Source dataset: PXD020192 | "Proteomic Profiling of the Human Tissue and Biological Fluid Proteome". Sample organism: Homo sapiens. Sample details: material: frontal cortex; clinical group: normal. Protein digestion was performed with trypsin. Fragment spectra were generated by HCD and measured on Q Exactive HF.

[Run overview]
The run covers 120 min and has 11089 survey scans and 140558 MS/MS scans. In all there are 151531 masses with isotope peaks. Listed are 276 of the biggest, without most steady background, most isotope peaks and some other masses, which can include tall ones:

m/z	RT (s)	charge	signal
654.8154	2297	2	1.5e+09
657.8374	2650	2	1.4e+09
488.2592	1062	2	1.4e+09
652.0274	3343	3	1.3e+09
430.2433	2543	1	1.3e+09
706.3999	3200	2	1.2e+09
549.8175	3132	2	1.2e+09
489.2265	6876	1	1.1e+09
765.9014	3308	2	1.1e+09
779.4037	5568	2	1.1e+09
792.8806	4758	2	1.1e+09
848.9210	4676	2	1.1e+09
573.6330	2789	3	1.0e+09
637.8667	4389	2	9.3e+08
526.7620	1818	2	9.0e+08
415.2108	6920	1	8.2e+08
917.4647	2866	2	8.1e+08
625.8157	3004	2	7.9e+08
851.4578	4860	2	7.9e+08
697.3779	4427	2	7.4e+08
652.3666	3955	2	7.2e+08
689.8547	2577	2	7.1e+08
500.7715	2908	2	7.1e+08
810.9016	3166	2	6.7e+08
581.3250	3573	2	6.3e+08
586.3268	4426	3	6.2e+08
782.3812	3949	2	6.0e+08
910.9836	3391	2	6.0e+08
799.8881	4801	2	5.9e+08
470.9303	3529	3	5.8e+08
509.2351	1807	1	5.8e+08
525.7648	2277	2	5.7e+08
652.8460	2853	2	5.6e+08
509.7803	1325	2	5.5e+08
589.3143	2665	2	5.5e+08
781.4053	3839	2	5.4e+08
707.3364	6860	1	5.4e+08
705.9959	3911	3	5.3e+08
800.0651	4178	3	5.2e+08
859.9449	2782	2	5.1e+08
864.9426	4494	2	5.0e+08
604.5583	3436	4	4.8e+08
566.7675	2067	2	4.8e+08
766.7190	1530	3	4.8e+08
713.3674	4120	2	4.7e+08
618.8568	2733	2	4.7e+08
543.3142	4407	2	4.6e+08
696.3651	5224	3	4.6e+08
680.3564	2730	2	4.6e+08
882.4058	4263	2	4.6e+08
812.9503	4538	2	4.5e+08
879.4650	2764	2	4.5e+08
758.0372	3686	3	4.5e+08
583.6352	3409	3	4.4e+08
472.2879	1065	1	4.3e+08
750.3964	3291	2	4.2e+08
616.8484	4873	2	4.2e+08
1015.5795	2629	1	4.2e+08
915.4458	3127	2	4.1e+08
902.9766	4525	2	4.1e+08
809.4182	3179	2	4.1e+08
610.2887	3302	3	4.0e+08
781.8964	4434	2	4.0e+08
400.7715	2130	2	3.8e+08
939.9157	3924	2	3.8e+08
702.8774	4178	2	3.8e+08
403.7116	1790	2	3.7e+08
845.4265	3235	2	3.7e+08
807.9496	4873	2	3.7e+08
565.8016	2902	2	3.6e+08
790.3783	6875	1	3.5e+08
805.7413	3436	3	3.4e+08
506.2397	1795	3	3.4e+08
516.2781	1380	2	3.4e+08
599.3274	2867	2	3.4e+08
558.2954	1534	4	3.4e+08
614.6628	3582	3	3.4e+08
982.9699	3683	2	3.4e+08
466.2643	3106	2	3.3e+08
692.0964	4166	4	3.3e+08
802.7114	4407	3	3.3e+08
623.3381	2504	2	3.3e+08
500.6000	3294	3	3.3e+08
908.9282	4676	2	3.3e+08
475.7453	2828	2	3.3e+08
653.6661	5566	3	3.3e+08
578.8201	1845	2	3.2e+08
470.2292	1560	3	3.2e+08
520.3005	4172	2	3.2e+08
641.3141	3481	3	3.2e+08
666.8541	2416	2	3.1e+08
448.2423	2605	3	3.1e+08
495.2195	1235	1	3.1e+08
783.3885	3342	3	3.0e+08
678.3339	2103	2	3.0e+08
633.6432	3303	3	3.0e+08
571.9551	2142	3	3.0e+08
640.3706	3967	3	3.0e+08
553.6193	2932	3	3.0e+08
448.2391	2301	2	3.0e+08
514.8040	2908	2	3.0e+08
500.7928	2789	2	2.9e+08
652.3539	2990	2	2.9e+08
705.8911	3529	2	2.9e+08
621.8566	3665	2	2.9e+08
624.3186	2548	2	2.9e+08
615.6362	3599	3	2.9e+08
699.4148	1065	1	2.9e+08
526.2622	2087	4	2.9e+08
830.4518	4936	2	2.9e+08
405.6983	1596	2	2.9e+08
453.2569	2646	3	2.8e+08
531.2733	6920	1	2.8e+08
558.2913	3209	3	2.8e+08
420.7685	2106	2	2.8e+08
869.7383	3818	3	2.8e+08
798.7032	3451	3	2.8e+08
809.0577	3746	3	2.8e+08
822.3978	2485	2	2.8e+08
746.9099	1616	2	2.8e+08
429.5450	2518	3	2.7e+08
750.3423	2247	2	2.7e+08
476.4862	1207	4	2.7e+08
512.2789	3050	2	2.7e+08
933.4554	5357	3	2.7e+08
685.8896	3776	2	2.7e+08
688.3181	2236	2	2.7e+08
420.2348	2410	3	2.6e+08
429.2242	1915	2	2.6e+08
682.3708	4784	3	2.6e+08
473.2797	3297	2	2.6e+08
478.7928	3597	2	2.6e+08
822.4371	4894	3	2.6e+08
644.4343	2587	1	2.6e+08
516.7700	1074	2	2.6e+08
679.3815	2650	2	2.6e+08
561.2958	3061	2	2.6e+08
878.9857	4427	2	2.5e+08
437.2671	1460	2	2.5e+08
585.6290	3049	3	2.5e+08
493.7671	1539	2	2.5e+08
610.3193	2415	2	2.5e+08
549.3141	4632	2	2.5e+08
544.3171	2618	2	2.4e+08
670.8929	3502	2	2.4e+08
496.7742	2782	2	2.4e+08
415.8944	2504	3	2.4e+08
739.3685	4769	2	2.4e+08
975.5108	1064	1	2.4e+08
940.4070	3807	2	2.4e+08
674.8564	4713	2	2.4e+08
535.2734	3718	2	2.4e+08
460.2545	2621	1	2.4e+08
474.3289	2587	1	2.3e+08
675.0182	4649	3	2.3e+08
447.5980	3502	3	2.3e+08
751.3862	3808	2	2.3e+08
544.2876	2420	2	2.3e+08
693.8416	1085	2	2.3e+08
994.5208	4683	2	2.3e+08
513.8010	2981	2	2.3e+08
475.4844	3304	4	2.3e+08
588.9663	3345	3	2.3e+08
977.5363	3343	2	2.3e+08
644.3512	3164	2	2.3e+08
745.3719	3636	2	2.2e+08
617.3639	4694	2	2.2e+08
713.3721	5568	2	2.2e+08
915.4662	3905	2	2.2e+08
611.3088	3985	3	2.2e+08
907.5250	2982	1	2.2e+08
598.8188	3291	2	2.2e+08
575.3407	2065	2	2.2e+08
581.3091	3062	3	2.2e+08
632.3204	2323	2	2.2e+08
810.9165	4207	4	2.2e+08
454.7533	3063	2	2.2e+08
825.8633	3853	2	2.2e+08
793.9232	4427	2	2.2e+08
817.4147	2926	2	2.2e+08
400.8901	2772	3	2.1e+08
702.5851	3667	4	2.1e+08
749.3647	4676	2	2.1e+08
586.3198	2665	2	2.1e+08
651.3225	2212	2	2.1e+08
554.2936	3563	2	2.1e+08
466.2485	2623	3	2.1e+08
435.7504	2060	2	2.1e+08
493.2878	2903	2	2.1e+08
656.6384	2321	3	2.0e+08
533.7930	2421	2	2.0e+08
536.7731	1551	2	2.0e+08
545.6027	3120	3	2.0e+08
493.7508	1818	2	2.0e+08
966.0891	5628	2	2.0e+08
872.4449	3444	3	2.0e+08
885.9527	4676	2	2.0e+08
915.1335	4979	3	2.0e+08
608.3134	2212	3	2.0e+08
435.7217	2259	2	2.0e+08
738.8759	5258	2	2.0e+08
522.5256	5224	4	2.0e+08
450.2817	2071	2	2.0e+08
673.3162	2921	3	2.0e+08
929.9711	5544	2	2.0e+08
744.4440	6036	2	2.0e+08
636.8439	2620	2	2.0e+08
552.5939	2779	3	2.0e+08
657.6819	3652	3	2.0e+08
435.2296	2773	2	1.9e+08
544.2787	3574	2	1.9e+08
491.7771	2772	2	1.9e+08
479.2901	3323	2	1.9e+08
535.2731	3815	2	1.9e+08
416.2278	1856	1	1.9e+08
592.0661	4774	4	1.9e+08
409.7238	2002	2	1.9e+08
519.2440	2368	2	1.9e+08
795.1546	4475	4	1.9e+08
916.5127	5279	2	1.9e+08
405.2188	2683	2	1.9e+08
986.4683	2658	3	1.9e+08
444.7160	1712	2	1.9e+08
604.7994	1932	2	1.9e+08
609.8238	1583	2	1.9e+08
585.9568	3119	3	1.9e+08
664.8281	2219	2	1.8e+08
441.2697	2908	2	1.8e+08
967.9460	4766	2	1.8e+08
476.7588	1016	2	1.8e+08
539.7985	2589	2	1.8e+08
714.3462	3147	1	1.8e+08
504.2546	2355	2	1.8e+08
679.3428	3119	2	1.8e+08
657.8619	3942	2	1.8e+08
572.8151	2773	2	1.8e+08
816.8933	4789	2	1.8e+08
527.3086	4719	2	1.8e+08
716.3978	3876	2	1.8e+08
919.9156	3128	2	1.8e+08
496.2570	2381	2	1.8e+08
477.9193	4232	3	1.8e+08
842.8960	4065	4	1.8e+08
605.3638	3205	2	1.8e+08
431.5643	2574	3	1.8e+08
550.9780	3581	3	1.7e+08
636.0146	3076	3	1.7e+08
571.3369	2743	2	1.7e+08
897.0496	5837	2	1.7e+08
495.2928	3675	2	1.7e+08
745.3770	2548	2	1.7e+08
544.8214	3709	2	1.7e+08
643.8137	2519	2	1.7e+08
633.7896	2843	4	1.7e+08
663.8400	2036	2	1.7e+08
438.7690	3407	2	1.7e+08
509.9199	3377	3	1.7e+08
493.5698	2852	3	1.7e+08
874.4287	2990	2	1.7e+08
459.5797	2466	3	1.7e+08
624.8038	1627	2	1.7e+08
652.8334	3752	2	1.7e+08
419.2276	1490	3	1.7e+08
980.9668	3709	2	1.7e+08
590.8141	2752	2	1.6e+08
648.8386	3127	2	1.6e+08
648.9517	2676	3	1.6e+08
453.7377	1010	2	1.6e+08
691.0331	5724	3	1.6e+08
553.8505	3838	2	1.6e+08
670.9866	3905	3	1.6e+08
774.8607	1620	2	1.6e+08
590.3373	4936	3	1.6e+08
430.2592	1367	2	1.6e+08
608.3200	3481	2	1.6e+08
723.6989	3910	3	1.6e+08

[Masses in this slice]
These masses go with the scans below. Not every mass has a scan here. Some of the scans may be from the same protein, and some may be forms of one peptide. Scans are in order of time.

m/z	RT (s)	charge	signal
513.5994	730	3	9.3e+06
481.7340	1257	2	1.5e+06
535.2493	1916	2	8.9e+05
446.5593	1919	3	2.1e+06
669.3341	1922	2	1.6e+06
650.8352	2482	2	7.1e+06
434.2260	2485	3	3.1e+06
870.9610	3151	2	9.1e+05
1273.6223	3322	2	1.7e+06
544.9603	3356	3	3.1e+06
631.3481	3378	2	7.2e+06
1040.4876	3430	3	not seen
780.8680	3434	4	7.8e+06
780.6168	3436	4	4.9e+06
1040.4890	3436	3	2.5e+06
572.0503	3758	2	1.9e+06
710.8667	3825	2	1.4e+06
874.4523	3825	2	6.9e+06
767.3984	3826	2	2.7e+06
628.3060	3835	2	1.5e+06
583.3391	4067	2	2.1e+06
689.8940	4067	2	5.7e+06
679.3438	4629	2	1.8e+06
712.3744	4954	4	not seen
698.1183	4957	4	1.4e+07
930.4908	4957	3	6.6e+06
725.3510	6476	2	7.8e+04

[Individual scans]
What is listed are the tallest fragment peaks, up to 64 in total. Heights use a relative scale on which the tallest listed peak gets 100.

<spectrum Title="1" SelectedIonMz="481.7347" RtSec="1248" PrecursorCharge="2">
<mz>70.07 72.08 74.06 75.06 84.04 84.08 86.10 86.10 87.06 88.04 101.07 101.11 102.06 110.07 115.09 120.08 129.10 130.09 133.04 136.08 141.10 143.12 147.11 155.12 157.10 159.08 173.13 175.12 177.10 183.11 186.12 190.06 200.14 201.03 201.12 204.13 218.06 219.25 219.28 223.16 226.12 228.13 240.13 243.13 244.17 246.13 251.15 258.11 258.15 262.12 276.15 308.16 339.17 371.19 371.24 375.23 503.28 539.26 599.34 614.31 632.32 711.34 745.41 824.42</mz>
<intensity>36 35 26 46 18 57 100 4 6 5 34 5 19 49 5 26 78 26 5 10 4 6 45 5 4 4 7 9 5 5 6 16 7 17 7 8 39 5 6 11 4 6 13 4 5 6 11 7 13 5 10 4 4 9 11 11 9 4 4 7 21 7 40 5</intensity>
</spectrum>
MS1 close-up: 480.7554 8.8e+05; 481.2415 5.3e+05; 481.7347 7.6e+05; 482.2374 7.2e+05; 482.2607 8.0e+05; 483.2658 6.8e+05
Ranked matches:
1) GC[+57.0215]LEQVEK | very high, 99%
Protein: Alpha-actinin-1 (ACTN1, P12814)
Annotated peaks: 86.10 [imm(L/I)], 129.10 [y1-H2O], 84.08 [imm(K-NH3)], 147.11 [y1], 745.41 [y6], 218.06 [b2], 72.08 [imm(V)], 101.07 [imm(Q)], 130.09 [y1-NH3], 632.32 [y5], 102.06 [imm(E)], 84.04 [imm(E-H2O)], 190.06 [a2], 258.15 [y2-H2O], 375.23 [y3], 276.15 [y2], 371.19 [int(LEQ)], 503.28 [y4], 614.31 [y5-H2O], 101.11 [imm(K)], 133.04 [imm(C(cam))]

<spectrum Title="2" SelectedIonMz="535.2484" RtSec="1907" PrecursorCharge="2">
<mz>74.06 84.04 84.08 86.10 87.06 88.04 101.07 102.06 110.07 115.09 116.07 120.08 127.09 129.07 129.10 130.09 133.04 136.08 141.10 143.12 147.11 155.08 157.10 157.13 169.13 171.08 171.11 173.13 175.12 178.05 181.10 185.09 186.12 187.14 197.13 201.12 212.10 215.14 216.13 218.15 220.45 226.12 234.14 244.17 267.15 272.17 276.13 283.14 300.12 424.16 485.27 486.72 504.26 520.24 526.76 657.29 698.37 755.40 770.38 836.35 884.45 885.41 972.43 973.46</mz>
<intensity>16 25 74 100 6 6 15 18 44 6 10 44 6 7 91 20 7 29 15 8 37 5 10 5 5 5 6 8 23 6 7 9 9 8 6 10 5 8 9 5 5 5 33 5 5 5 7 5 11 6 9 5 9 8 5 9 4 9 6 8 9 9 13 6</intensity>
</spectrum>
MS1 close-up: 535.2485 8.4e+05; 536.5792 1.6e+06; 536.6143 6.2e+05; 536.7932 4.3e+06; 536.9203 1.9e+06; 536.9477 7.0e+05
Ranked matches:
1) PSDLHNGDSK | very high, 99%
Protein: Sulfotransferase 4A1 (SULT4A1, Q9BR01)
Annotated peaks: 86.10 [imm(L/I)], 129.10 [y1-H2O], 84.08 [imm(K-NH3)], 110.07 [imm(H)], 147.11 [y1], 234.14 [y2], 130.09 [y1-NH3], 972.43 [y9], 300.12 [b3], 157.10 [a2], 657.29 [y6], 885.41 [y8], 216.13 [y2-H2O], 185.09 [b2], 520.24 [y5], 836.35 [b8], 424.16 [int(HNGD)], 770.38 [y7], 87.06 [imm(N)], 88.04 [imm(D)], 486.72 [y9(2+)]

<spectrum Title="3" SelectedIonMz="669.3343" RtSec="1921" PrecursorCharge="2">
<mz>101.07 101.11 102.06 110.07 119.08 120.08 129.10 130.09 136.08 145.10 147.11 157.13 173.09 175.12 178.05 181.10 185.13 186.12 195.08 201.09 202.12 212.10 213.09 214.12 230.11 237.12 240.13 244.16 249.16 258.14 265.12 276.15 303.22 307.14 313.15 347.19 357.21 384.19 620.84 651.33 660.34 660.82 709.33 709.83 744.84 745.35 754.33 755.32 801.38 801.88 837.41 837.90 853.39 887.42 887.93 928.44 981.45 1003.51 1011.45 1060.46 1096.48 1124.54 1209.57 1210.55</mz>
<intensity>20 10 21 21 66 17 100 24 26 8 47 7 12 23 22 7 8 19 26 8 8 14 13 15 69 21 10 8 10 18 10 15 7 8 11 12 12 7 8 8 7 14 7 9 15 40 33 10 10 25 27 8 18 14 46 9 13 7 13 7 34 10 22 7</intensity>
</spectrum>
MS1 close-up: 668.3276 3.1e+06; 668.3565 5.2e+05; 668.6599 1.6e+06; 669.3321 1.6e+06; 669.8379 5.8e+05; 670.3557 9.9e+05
Ranked matches:
1) KLDQVSQFGC[+57.0215]R | very high, 99%
Protein: Protein O-GlcNAcase (OGA, O60502)
Annotated peaks: 1096.48 [y9], 754.33 [y6], 175.12 [y1], 1209.57 [y10], 101.07 [imm(Q)], 853.39 [y7], 120.08 [imm(F)], 660.82 [precursor-NH3(2+)], 981.45 [y8], 357.21 [b3], 101.11 [a1], 1003.51 [b9]

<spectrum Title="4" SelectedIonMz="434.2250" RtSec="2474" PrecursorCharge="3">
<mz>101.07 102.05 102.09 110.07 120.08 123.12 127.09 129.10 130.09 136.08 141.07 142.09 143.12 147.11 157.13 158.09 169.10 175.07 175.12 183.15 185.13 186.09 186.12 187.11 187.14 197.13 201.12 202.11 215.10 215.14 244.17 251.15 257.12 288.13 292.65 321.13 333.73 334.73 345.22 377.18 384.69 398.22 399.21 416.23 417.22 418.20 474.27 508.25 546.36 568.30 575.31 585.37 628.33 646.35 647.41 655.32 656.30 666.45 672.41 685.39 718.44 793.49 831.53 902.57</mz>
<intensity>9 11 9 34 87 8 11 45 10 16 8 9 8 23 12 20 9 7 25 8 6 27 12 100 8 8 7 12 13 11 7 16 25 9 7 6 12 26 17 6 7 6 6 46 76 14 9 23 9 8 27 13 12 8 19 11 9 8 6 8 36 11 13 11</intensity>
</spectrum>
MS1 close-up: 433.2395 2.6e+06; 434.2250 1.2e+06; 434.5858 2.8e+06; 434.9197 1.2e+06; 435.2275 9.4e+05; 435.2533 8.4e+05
Ranked matches:
1) HLEQFATEGLR | very high, 99%
Protein: Phospholipid-transporting ATPase IA (ATP8A1, Q9Y2Q0)
Annotated peaks: 120.08 [imm(F)], 110.07 [imm(H)], 575.31 [y5], 175.12 [y1], 508.25 [b4], 158.09 [y1-NH3], 345.22 [y3], 251.15 [b2], 102.05 [imm(E)], 655.32 [b5], 474.27 [y4], 101.07 [imm(Q)], 646.35 [y6]

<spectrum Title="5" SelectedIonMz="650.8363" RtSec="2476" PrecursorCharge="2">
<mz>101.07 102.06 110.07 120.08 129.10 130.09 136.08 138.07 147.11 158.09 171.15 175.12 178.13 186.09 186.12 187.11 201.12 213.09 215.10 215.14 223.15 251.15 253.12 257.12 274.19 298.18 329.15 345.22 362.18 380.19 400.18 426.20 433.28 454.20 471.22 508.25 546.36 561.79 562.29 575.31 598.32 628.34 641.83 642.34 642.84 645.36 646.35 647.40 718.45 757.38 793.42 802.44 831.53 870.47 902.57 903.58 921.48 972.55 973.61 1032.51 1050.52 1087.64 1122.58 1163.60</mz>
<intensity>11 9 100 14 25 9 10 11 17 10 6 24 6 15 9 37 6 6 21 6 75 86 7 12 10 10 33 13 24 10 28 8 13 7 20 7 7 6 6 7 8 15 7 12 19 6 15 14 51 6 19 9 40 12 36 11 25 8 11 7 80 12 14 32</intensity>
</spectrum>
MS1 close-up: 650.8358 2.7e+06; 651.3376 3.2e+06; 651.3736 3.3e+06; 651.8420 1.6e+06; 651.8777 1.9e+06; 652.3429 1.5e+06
The same neutral mass as scan 4, at another charge and at about the same time. Recurring here: that scan's b2, b4, y1, y3, y5 and y6.
Ranked matches:
1) HLEQFATEGLR | very high, 99%
Protein: Phospholipid-transporting ATPase IA (ATP8A1, Q9Y2Q0)
Annotated peaks: 110.07 [imm(H)], 251.15 [b2], 1050.52 [y9], 223.15 [a2], 1163.60 [y10], 921.48 [y8], 362.18 [b3-H2O], 175.12 [y1], 793.42 [y7], 628.34 [y6-H2O], 646.35 [y6], 120.08 [imm(F)], 345.22 [y3], 101.07 [imm(Q)], 380.19 [b3], 158.09 [y1-NH3], 102.06 [imm(E)], 508.25 [b4], 641.83 [precursor-H2O(2+)], 575.31 [y5], 1032.51 [y9-H2O]

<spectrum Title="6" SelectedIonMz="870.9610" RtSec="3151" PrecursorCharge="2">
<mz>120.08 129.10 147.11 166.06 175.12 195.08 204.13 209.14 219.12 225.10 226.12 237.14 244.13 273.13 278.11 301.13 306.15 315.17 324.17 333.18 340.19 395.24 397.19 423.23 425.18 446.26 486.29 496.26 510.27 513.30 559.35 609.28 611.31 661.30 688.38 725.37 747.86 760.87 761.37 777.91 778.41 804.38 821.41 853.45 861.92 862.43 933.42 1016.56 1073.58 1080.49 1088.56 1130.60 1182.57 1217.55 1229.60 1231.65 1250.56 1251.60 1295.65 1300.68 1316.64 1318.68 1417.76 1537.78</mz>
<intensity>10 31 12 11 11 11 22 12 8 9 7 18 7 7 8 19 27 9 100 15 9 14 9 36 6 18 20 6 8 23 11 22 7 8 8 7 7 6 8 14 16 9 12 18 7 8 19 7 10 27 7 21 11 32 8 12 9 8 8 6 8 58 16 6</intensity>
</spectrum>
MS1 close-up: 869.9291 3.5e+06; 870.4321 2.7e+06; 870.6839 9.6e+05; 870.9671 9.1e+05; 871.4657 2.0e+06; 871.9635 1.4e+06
Ranked matches:
1) VSHVSTGGGASLELLEGK | very high, 99%
Protein: Phosphoglycerate kinase 1 (PGK1, P00558) (or a close relative)
Annotated peaks: 324.17 [b3], 1318.68 [y14], 423.23 [b4], 129.10 [y1-H2O], 306.15 [b3-H2O], 204.13 [y2], 1130.60 [y12], 237.14 [int(HV)], 446.26 [y4], 778.41 [y16(2+) iso1], 1417.76 [y15], 333.18 [y3], 777.91 [y16(2+)], 395.24 [a4], 1231.65 [y13], 147.11 [y1], 209.14 [int(HV-CO)], 1182.57 [b13], 559.35 [y5], 1073.58 [y11], 315.17 [y3-H2O], 225.10 [int(SH)], 688.38 [y6], 1295.65 [b14], 510.27 [b5], 611.31 [b6], 1016.56 [y10], 1537.78 [b16], 1300.68 [y14-H2O]

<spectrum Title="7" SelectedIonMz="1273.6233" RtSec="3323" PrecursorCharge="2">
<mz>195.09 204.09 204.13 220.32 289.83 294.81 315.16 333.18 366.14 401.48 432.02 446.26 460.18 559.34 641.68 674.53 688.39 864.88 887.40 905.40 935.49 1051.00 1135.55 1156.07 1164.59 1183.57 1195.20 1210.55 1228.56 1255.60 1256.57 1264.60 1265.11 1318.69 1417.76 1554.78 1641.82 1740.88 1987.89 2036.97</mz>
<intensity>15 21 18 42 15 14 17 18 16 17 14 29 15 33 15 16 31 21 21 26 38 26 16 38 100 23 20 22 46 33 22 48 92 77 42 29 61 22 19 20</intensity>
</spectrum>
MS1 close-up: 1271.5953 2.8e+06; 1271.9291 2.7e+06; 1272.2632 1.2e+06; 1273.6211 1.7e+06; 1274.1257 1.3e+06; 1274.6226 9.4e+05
Ranked matches:
1) W[+31.9898]NTEDKVSHVSTGGGASLELLEGK | low, 40%
Protein: Phosphoglycerate kinase 1 (PGK1, P00558) (or a close relative), if the peptide is right
Annotated peaks: 1164.59 [y23(2+)], 1265.11 [precursor-NH3(2+)], 1318.69 [y14], 1641.82 [y17], 1264.60 [precursor-H2O(2+)], 1228.56 [b10], 1417.76 [y15], 1156.07 [y23-NH3(2+)], 559.34 [y5], 688.39 [y6], 1554.78 [y16], 446.26 [y4], 905.40 [b7], 1051.00 [b20(2+)], 1740.88 [y18], 1210.55 [b10-H2O], 864.88 [b17-NH3(2+)], 887.40 [b7-H2O], 1987.89 [b19], 204.13 [y2], 333.18 [y3], 315.16 [y3-H2O]

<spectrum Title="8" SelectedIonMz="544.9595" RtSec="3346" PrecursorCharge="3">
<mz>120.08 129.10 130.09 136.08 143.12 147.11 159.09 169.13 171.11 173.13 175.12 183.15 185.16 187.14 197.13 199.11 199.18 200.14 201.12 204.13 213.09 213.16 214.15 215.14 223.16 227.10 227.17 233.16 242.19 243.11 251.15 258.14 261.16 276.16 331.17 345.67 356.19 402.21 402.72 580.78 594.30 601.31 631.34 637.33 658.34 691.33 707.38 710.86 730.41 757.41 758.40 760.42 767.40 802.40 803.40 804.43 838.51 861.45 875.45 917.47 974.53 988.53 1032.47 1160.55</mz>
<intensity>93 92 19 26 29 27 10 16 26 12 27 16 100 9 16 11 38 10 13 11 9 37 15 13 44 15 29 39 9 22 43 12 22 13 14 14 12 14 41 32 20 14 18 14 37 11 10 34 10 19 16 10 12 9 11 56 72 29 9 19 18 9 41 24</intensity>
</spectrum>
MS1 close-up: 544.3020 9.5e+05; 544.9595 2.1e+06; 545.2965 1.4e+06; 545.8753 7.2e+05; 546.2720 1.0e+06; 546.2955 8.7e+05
Ranked matches:
1) VLFLKDC[+57.0215]VGPEVEK | very high, 99%
Protein: Phosphoglycerate kinase 1 (PGK1, P00558)
Annotated peaks: 185.16 [a2], 120.08 [imm(F)], 129.10 [y1-H2O], 1032.47 [y9], 658.34 [y6], 213.16 [b2], 710.86 [y12(2+)], 580.78 [y10(2+)], 147.11 [y1], 1160.55 [y10], 757.41 [y7], 130.09 [y1-NH3], 758.40 [y13-H2O(2+)], 637.33 [y11(2+)], 601.31 [y5], 276.16 [y2], 767.40 [y13(2+)], 258.14 [y2-H2O]

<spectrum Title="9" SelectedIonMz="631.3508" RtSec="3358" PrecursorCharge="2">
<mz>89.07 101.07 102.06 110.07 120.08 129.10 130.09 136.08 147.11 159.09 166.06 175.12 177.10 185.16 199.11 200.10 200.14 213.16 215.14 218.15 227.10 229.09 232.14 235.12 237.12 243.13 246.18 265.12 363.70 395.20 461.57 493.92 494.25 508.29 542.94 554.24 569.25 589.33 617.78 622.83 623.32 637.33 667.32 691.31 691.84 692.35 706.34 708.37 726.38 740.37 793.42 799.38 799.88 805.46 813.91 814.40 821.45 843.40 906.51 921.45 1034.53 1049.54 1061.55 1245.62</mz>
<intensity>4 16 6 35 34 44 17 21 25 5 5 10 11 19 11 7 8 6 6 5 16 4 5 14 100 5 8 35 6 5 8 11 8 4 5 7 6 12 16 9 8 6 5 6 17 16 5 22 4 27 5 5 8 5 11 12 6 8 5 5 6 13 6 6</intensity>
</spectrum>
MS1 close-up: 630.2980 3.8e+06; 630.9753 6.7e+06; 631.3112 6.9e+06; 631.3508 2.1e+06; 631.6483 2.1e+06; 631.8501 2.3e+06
Ranked matches:
1) LVNNLAEIYGR | very high, 99%
Protein: EH domain-containing protein 3 (EHD3, Q9NZN3)
Annotated peaks: 708.37 [y6], 136.08 [imm(Y)], 185.16 [a2], 1049.54 [y9], 175.12 [y1], 622.83 [precursor-NH3(2+)], 637.33 [y5], 213.16 [b2], 102.06 [imm(E)], 821.45 [y7], 232.14 [y2], 395.20 [y3], 508.29 [y4]

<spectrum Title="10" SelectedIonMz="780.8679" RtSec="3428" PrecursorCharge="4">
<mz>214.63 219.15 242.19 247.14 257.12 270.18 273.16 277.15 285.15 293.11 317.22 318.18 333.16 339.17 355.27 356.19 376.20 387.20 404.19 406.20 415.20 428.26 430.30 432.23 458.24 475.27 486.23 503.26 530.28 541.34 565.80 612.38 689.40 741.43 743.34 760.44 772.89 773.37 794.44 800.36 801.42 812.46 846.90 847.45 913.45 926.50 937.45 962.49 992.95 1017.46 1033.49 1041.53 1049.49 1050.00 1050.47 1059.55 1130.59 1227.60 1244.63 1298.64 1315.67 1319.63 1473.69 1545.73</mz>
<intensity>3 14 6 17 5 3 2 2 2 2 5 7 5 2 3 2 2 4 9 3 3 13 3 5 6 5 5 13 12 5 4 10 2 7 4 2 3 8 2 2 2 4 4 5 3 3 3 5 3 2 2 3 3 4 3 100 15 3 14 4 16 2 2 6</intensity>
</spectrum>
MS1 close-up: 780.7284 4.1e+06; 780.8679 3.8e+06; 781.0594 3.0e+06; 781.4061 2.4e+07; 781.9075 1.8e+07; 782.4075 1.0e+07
Ranked matches:
1) AQLEALTEHC[+57.0215]HQLVDQC[+57.0215]C[+57.0215]NAEALPVGR isolated at M+1 | high, 90%
Protein: Sulfotransferase 4A1 (SULT4A1, Q9BR01)
Annotated peaks: 428.26 [y4], 612.38 [y6], 741.43 [y7], 541.34 [y5], 812.46 [y8], 937.45 [b16(2+)], 926.50 [y9], 214.63 [y4(2+)], 794.44 [y8-H2O], 1017.46 [b17(2+)]

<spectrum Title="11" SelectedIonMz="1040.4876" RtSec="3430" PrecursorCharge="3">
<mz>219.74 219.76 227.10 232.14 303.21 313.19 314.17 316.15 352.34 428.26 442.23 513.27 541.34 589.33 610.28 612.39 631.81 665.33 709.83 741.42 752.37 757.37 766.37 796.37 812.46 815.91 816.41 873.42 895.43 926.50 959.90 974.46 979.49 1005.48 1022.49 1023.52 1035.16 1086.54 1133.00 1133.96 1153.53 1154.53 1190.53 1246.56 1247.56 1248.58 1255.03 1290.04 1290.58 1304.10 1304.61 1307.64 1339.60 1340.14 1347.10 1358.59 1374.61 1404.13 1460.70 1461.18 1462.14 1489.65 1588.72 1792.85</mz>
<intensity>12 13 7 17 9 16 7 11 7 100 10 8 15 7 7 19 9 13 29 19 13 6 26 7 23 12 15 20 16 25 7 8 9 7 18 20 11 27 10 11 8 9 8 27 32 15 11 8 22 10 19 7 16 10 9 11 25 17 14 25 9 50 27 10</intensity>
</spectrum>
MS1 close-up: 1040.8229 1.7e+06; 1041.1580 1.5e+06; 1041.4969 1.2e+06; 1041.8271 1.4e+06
Ranked matches:
1) AQLEALTEHC[+57.0215]HQLVDQC[+57.0215]C[+57.0215]NAEALPVGR | very high, 99%
Protein: Sulfotransferase 4A1 (SULT4A1, Q9BR01)
Annotated peaks: 428.26 [y4], 1489.65 [y13], 1247.56 [y21(2+)], 709.83 [b12(2+)], 1588.72 [y14], 1086.54 [y10], 1246.56 [y11], 766.37 [b13(2+)], 1374.61 [y12], 926.50 [y9], 812.46 [y8], 1290.58 [b11], 873.42 [b15(2+)], 741.42 [y7], 1304.61 [y22(2+) iso1], 612.39 [y6], 232.14 [y2], 1404.13 [y24(2+)], 313.19 [b3], 1339.60 [y23(2+)], 541.34 [y5], 816.41 [b14(2+) iso1], 1460.70 [y25(2+)], 815.91 [b14(2+)], 442.23 [b4], 1304.10 [y22(2+)], 1154.53 [b10 iso1], 1153.53 [b10], 513.27 [b5], 1290.04 [b22(2+)], 314.17 [int(LEA)], 757.37 [b13-H2O(2+)]

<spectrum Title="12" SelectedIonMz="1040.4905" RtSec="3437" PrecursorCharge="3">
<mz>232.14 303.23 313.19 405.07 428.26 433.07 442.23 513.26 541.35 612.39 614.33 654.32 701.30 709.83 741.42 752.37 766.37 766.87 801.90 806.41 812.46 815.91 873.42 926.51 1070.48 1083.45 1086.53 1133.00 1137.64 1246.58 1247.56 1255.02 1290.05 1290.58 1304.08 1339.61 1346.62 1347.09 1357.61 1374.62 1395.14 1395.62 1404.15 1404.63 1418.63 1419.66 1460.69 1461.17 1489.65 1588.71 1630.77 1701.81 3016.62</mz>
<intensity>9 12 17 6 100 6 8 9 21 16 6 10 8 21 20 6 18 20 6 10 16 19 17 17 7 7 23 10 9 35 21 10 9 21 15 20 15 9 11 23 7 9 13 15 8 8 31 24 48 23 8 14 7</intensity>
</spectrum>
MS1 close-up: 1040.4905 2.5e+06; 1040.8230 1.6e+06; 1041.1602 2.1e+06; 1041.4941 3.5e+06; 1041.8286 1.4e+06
Same precursor as scan 11 and at about the same time. Shared peaks include that scan's y12, y13, y14, y21(2+), y22(2+), y23(2+), y24(2+) and y25(2+).
Ranked matches:
1) AQLEALTEHC[+57.0215]HQLVDQC[+57.0215]C[+57.0215]NAEALPVGR | very high, 99%
Protein: Sulfotransferase 4A1 (SULT4A1, Q9BR01)
Annotated peaks: 428.26 [y4], 1489.65 [y13], 1246.58 [y11], 1460.69 [y25(2+)], 1374.62 [y12], 1588.71 [y14], 1086.53 [y10], 541.35 [y5], 1247.56 [y21(2+)], 1290.58 [b11], 709.83 [b12(2+)], 766.87 [b13(2+) iso1], 1339.61 [y23(2+)], 741.42 [y7], 815.91 [b14(2+)], 766.37 [b13(2+)], 313.19 [b3], 926.51 [y9], 873.42 [b15(2+)], 612.39 [y6], 812.46 [y8], 1304.08 [y22(2+)], 1346.62 [b23(2+)], 1701.81 [y15], 1404.15 [y24(2+)], 1357.61 [y12-NH3], 513.26 [b5], 232.14 [y2], 1395.62 [y24-NH3(2+)], 1290.05 [b22(2+)], 701.30 [b12-NH3(2+)], 1418.63 [b12], 442.23 [b4], 1630.77 [b14], 1395.14 [b24(2+)]

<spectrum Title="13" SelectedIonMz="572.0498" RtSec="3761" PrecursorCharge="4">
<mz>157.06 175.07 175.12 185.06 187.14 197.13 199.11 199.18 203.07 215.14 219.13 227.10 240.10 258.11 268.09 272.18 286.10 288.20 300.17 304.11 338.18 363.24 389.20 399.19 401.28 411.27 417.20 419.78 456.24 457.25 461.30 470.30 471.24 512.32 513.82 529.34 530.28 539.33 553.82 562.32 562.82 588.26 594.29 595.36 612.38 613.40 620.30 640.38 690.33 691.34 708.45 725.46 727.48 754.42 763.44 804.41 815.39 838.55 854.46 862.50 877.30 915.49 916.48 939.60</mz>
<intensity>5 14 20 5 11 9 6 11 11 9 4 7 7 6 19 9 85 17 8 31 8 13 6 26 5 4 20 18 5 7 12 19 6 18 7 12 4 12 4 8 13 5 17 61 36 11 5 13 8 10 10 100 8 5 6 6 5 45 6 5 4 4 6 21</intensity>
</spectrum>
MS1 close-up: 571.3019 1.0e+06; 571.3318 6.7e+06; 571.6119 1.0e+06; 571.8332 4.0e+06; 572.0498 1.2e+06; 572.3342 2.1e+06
Ranked matches:
1) IWILTGDKQETAINIGHSC[+57.0215]K isolated at M+1 | very low, 35%
Protein: Phospholipid-transporting ATPase IA (ATP8A1, Q9Y2Q0), if the peptide is right
Annotated peaks: 399.19 [y7-H2O(2+)], 272.18 [a2], 300.17 [b2], 588.26 [y5], 815.39 [y7]

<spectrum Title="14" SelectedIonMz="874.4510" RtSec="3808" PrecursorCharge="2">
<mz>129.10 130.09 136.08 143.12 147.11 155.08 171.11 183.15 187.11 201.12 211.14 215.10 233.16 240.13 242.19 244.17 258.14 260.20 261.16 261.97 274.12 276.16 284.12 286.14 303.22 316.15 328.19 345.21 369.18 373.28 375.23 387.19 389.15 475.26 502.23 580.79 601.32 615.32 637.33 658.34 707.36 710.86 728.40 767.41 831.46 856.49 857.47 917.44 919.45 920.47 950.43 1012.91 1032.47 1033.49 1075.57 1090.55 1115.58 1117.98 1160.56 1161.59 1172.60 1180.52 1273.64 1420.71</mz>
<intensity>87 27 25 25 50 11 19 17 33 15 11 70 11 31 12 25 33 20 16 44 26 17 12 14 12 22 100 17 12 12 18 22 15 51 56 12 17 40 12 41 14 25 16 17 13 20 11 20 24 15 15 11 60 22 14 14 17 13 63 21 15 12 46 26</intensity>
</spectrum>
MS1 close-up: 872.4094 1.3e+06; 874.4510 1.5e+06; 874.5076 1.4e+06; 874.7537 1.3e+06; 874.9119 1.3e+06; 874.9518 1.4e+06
Against scan 8, the neutral mass is about 115.03 Da heavier. Shared peaks include that scan's y5, y6, y9, y10, y10(2+), y11(2+), y12(2+) and y13(2+). Moved by the same mass: that scan's b2 to 328.19 (b3 here).
Ranked matches:
1) DVLFLKDC[+57.0215]VGPEVEK | very high, 99%
Protein: Phosphoglycerate kinase 1 (PGK1, P00558)
Annotated peaks: 328.19 [b3], 129.10 [y1-H2O], 215.10 [b2], 1160.56 [y10], 1032.47 [y9], 475.26 [b4], 147.11 [y1], 1273.64 [y11], 658.34 [y6], 258.14 [y2-H2O], 187.11 [a2], 130.09 [y1-NH3], 1420.71 [y12], 710.86 [y12(2+)], 917.44 [y8], 375.23 [y3], 601.32 [y5], 276.16 [y2], 767.41 [y13(2+)], 261.16 [int(LF)], 1090.55 [b9], 831.46 [b7], 580.79 [y10(2+)], 284.12 [int(GPE)], 242.19 [int(LK)], 637.33 [y11(2+)], 233.16 [int(LF-CO)], 155.08 [int(GP)]

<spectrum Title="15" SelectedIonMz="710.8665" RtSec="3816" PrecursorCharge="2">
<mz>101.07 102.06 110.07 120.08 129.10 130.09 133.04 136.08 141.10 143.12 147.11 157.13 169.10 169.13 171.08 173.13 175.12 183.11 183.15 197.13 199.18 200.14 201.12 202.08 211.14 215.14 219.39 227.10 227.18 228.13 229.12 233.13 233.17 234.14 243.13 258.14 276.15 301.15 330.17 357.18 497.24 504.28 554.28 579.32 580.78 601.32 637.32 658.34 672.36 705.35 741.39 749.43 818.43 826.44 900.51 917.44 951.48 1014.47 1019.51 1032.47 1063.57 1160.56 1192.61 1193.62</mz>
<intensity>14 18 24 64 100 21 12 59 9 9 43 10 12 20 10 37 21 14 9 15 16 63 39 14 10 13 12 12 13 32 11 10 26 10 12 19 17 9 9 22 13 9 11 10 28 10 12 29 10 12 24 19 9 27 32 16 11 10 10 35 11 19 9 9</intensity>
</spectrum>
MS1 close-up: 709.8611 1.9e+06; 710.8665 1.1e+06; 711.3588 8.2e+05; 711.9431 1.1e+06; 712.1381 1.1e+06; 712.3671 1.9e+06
Against scan 8, this peptide measures about 212.14 Da lighter. The peaks in common include that scan's y1, y2, y5, y6, y9, y10, y10(2+) and y11(2+).
Ranked matches:
1) FLKDC[+57.0215]VGPEVEK | high, 90%
Protein: Phosphoglycerate kinase 1 (PGK1, P00558)
Annotated peaks: 129.10 [y1-H2O], 120.08 [imm(F)], 147.11 [y1], 1032.47 [y9], 658.34 [y6], 580.78 [y10(2+)], 233.17 [a2], 130.09 [y1-NH3], 258.14 [y2-H2O], 1160.56 [y10], 102.06 [imm(E)], 276.15 [y2], 917.44 [b8], 133.04 [imm(C(cam))], 637.32 [y11(2+)], 601.32 [y5], 504.28 [b4]

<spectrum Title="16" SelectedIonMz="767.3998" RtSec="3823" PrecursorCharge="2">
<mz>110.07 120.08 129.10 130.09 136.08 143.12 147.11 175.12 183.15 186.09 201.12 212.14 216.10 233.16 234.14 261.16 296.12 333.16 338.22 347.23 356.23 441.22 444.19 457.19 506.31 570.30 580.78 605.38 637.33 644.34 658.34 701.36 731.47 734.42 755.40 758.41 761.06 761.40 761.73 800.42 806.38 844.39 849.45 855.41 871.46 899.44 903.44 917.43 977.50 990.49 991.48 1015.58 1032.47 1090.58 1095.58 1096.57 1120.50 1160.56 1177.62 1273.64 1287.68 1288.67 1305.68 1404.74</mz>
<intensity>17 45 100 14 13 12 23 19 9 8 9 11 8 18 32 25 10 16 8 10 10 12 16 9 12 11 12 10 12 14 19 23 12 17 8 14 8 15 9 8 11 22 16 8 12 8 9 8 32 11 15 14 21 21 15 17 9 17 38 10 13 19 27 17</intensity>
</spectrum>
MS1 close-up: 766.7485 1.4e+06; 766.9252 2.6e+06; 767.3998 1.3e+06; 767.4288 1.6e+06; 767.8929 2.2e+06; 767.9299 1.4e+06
Compared with scan 8, the neutral mass is about 99.07 Da lighter. The peaks in common include that scan's y1, y6, y9, y10, y10(2+) and y11(2+).
Ranked matches:
1) LFLKDC[+57.0215]VGPEVEK | very high, 99%
Protein: Phosphoglycerate kinase 1 (PGK1, P00558)
Annotated peaks: 129.10 [y1-H2O], 120.08 [imm(F)], 261.16 [b2], 147.11 [y1], 1032.47 [y9], 658.34 [y6], 233.16 [a2], 1160.56 [y10], 130.09 [y1-NH3], 580.78 [y10(2+)], 637.33 [y11(2+)], 356.23 [b3-H2O], 1273.64 [y11]

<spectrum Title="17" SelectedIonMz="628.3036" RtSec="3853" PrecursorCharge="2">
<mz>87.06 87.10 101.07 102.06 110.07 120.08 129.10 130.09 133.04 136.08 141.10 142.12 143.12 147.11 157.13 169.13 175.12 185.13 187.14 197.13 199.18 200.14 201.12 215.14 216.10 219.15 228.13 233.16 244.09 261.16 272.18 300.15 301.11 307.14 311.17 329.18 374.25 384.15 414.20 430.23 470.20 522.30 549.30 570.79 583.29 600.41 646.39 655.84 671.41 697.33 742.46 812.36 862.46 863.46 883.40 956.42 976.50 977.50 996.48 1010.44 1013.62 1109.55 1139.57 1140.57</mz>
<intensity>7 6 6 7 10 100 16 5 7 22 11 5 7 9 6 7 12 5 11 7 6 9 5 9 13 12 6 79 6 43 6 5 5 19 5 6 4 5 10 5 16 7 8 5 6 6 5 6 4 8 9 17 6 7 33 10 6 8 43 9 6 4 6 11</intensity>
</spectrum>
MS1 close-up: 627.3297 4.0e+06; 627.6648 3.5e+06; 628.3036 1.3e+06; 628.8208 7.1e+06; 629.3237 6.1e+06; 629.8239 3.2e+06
Ranked matches:
1) LWDYTFGPEK | low, 45%
Protein: Actin-related protein 2 (ACTR2, P61160), if the peptide is right
Annotated peaks: 120.08 [imm(F)], 883.40 [b7], 136.08 [imm(Y)], 470.20 [y8-NH3(2+)], 129.10 [y1-H2O], 956.42 [y8], 147.11 [y1], 102.06 [imm(E)], 272.18 [a2], 430.23 [y4], 130.09 [y1-NH3]

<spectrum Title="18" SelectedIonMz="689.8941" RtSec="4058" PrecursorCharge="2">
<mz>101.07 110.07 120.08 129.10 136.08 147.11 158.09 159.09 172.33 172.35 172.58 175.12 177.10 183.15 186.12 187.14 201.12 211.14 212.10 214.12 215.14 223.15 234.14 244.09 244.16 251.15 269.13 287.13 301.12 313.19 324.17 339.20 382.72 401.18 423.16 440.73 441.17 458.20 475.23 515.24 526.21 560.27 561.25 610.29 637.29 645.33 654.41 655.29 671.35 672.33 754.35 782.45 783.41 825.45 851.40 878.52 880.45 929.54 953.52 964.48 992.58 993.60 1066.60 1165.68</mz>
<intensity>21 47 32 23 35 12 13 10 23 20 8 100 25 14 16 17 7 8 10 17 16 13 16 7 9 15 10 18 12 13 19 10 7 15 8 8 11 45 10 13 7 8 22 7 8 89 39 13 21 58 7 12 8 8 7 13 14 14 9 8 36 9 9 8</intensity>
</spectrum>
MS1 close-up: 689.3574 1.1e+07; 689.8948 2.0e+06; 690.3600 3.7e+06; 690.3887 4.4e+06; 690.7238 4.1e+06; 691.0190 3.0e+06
Ranked matches:
1) NVVLQTLEGHLR | high, 90%
Protein: Flotillin-2 (FLOT2, Q14254)
Annotated peaks: 175.12 [y1], 110.07 [imm(H)], 101.07 [imm(Q)], 214.12 [b2], 186.12 [a2], 313.19 [b3], 158.09 [y1-NH3], 1066.60 [y9], 953.52 [y8], 825.45 [y7], 1165.68 [y10]

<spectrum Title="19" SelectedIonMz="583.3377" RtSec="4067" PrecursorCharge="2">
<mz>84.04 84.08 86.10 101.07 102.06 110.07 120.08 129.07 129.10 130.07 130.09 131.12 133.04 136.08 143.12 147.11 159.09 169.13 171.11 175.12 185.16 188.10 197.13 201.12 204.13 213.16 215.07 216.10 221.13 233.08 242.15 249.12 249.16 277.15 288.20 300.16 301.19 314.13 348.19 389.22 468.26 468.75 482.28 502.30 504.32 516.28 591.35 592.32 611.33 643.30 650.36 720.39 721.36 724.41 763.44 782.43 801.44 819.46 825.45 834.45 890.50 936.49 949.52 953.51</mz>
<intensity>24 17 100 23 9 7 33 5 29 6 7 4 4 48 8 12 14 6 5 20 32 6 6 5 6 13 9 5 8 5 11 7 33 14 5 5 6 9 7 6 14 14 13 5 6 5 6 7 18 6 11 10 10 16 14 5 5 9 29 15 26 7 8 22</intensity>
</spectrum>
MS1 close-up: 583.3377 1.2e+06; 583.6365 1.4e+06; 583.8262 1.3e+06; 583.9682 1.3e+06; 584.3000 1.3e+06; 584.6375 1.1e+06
Against scan 18, the neutral mass is about 213.11 Da lighter. The two peak together, so the shorter may have broken off the longer in the ion source. Shared peaks include scan 18's y1, y7 and y8.
Ranked matches:
1) VLQTLEGHLR | very high, 99%
Protein: Flotillin-2 (FLOT2, Q14254)
Annotated peaks: 86.10 [imm(L/I)], 185.16 [a2], 825.45 [y7], 84.04 [imm(E-H2O)], 101.07 [imm(Q)], 953.51 [y8], 175.12 [y1], 611.33 [y5], 724.41 [y6], 468.75 [y8-NH3(2+)], 468.26 [y8-H2O(2+)], 482.28 [y4], 213.16 [b2], 102.06 [imm(E)], 110.07 [imm(H)], 936.49 [y8-NH3], 300.16 [int(LEG)], 288.20 [y2]

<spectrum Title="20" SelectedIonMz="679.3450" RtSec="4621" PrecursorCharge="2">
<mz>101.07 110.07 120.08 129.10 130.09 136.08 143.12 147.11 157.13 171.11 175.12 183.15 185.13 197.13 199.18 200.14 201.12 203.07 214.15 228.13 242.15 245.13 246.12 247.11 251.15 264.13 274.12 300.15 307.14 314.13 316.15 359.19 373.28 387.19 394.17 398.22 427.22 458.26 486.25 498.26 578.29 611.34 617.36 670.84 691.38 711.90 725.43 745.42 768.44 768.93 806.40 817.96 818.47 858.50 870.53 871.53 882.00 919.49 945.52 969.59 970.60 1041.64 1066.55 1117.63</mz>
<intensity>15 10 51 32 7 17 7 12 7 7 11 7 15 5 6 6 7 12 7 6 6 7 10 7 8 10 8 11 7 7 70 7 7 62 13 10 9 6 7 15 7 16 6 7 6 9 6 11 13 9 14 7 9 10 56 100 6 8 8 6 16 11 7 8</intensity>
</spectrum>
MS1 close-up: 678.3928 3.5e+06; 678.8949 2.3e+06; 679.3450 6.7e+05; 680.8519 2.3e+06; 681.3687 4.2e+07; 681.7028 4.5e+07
Ranked matches:
1) QYFLDLALSC[+57.0215]K | very high, 99%
Protein: Phospholipid-transporting ATPase IA (ATP8A1, Q9Y2Q0)
Annotated peaks: 120.08 [imm(F)], 129.10 [y1-H2O], 136.08 [imm(Y)], 101.07 [a1], 806.40 [y7], 394.17 [y3], 147.11 [y1], 300.15 [int(DLA)], 264.13 [a2], 919.49 [y8], 274.12 [b2-H2O], 1066.55 [y9], 130.09 [y1-NH3], 307.14 [y2], 578.29 [y5], 691.38 [y6]
Likely interfering peptide: SDLAVPSELALLK, charge 2, m/z 678.39; its peaks: 203.07 [b2], 316.15 [b3], 373.28 [y3], 387.19 [b4], 486.25 [b5], 870.53 [y8], 969.59 [y9]

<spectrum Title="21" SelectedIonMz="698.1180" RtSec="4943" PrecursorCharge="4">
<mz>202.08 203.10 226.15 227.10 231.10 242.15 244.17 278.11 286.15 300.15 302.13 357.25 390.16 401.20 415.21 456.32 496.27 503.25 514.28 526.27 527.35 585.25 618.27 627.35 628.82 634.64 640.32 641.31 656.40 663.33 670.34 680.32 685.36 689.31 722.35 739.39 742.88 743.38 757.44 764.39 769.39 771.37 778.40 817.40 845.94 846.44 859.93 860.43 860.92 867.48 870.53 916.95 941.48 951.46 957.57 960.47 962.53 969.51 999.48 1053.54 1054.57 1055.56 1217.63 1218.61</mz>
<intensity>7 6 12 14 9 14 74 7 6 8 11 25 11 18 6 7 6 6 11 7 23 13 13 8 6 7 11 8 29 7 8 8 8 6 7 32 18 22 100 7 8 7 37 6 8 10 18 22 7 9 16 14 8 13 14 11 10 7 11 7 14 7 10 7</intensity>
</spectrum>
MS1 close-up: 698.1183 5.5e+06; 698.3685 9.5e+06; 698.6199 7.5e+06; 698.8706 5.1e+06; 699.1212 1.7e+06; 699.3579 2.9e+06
Ranked matches:
1) IQFHNVKPEYLDAYNSLTEAVLPK | very high, 99%
Protein: Protein NipSnap homolog 1 (NIPSNAP1, Q9BPW8)
Annotated peaks: 757.44 [y7], 244.17 [y2], 778.40 [b13(2+)], 739.39 [b6], 656.40 [y6], 357.25 [y3], 527.35 [y5], 743.38 [b12(2+) iso1], 860.43 [b14(2+) iso1], 742.88 [b12(2+)], 859.93 [b14(2+)], 401.20 [int(TEAV)], 870.53 [y8], 242.15 [b2], 957.57 [y9], 227.10 [int(PE)], 1054.57 [y10-NH3], 916.95 [b15(2+)], 618.27 [int(PEYLD)], 951.46 [b16-H2O(2+)], 226.15 [y2-H2O], 390.16 [int(PEY)], 640.32 [b5], 960.47 [b16(2+)], 302.13 [int(TEA)], 1217.63 [y11-NH3], 231.10 [int(TE)], 867.48 [b7], 685.36 [b11(2+)], 769.39 [b13-H2O(2+)], 456.32 [y4], 202.08 [int(NS)], 722.35 [b6-NH3], 526.27 [b4], 689.31 [int(PEYLDA)], 628.82 [b10(2+)], 203.10 [int(TE-CO)], 503.25 [int(PEYL)]

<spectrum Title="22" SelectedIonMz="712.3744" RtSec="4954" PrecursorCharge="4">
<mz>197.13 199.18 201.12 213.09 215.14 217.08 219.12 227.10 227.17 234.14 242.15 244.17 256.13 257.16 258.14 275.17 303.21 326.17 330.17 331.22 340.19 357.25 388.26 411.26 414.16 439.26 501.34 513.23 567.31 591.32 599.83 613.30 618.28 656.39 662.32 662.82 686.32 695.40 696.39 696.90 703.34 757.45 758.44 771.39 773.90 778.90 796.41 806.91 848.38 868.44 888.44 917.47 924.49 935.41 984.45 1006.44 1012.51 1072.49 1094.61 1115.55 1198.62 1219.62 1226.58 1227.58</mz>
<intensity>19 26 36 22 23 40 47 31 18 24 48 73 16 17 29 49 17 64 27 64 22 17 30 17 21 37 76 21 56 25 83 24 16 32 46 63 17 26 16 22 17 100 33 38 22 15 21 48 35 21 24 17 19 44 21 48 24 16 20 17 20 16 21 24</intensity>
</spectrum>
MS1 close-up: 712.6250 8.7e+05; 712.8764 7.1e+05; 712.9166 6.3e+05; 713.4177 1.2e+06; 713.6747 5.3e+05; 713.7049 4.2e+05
Ranked matches:
1) IQFH[+57.0215]NVKPEYLDAYNSLTEAVLPK | very low, 35%
Protein: Protein NipSnap homolog 1 (NIPSNAP1, Q9BPW8), if the peptide is right
Annotated peaks: 757.45 [y7], 244.17 [y2], 806.91 [b13(2+)], 242.15 [b2], 771.39 [b12(2+)], 656.39 [y6], 888.44 [b14(2+)], 796.41 [b6], 868.44 [b22(3+)], 924.49 [b7], 357.25 [y3], 618.28 [int(PEYLD)]

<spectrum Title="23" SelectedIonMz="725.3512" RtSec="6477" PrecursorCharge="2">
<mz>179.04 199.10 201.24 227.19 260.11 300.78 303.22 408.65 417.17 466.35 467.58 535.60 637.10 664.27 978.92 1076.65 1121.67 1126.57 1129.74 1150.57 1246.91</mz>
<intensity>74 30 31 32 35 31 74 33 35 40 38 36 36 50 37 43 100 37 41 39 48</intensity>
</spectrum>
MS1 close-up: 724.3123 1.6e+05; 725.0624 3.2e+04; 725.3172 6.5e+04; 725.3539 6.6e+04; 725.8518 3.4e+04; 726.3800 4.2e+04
Ranked matches:
1) GAFC[+57.0215]EVRPDDKR | very low, 35%
Protein: Protein O-GlcNAcase (OGA, O60502), if the peptide is right
Annotated peaks: 664.27 [b6]

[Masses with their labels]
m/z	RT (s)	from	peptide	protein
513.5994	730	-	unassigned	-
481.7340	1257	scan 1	GC[+57.0215]LEQVEK	ACTN1
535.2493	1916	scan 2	PSDLHNGDSK	SULT4A1
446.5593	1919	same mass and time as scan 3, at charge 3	KLDQVSQFGC[+57.0215]R	OGA
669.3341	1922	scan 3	KLDQVSQFGC[+57.0215]R	OGA
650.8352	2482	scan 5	HLEQFATEGLR	ATP8A1
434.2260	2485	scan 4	HLEQFATEGLR	ATP8A1
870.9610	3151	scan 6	VSHVSTGGGASLELLEGK	PGK1 (or a close relative)
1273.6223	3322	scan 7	W[+31.9898]NTEDKVSHVSTGGGASLELLEGK (only a guess)	PGK1 (or a close relative), if the peptide is right
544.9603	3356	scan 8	VLFLKDC[+57.0215]VGPEVEK	PGK1
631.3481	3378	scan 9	LVNNLAEIYGR	EHD3
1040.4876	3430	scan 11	AQLEALTEHC[+57.0215]HQLVDQC[+57.0215]C[+57.0215]NAEALPVGR	SULT4A1
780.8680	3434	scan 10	AQLEALTEHC[+57.0215]HQLVDQC[+57.0215]C[+57.0215]NAEALPVGR isolated at M+1	SULT4A1
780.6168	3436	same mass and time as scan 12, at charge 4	AQLEALTEHC[+57.0215]HQLVDQC[+57.0215]C[+57.0215]NAEALPVGR	SULT4A1
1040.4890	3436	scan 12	AQLEALTEHC[+57.0215]HQLVDQC[+57.0215]C[+57.0215]NAEALPVGR	SULT4A1
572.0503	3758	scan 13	IWILTGDKQETAINIGHSC[+57.0215]K isolated at M+1 (only a guess)	ATP8A1, if the peptide is right
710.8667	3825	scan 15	FLKDC[+57.0215]VGPEVEK	PGK1
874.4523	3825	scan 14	DVLFLKDC[+57.0215]VGPEVEK	PGK1
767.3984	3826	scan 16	LFLKDC[+57.0215]VGPEVEK	PGK1
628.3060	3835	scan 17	LWDYTFGPEK (only a guess)	ACTR2, if the peptide is right
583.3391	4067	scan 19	VLQTLEGHLR	FLOT2
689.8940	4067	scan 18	NVVLQTLEGHLR	FLOT2
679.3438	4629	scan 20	QYFLDLALSC[+57.0215]K	ATP8A1
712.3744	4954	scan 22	IQFH[+57.0215]NVKPEYLDAYNSLTEAVLPK (only a guess)	NIPSNAP1, if the peptide is right
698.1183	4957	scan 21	IQFHNVKPEYLDAYNSLTEAVLPK	NIPSNAP1
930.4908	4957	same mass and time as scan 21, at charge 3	IQFHNVKPEYLDAYNSLTEAVLPK	NIPSNAP1
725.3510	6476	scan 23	GAFC[+57.0215]EVRPDDKR (only a guess)	OGA, if the peptide is right

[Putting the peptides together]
- Scans 2, 10, 11 and 12: 2 peptides of Sulfotransferase 4A1 (SULT4A1, Q9BR01). These scans cover residues 118-127 and 221-247 of its 284 residues.
- Scans 4, 5 and 20: 2 peptides of Phospholipid-transporting ATPase IA (ATP8A1, Q9Y2Q0). These scans cover residues 595-605 and 759-769 of its 1164 residues. Scan 13 may belong here too.
- Scans 6, 8, 14, 15 and 16: 5 peptides of Phosphoglycerate kinase 1 (PGK1, P00558). These scans cover residues 92-106 and 389-406 of its 417 residues. 1 of the peptides could also come from a close relative. Scan 7 may belong here too.
- Scans 18 and 19: 2 peptides of Flotillin-2 (FLOT2, Q14254). These scans cover residues 101-112 of its 428 residues.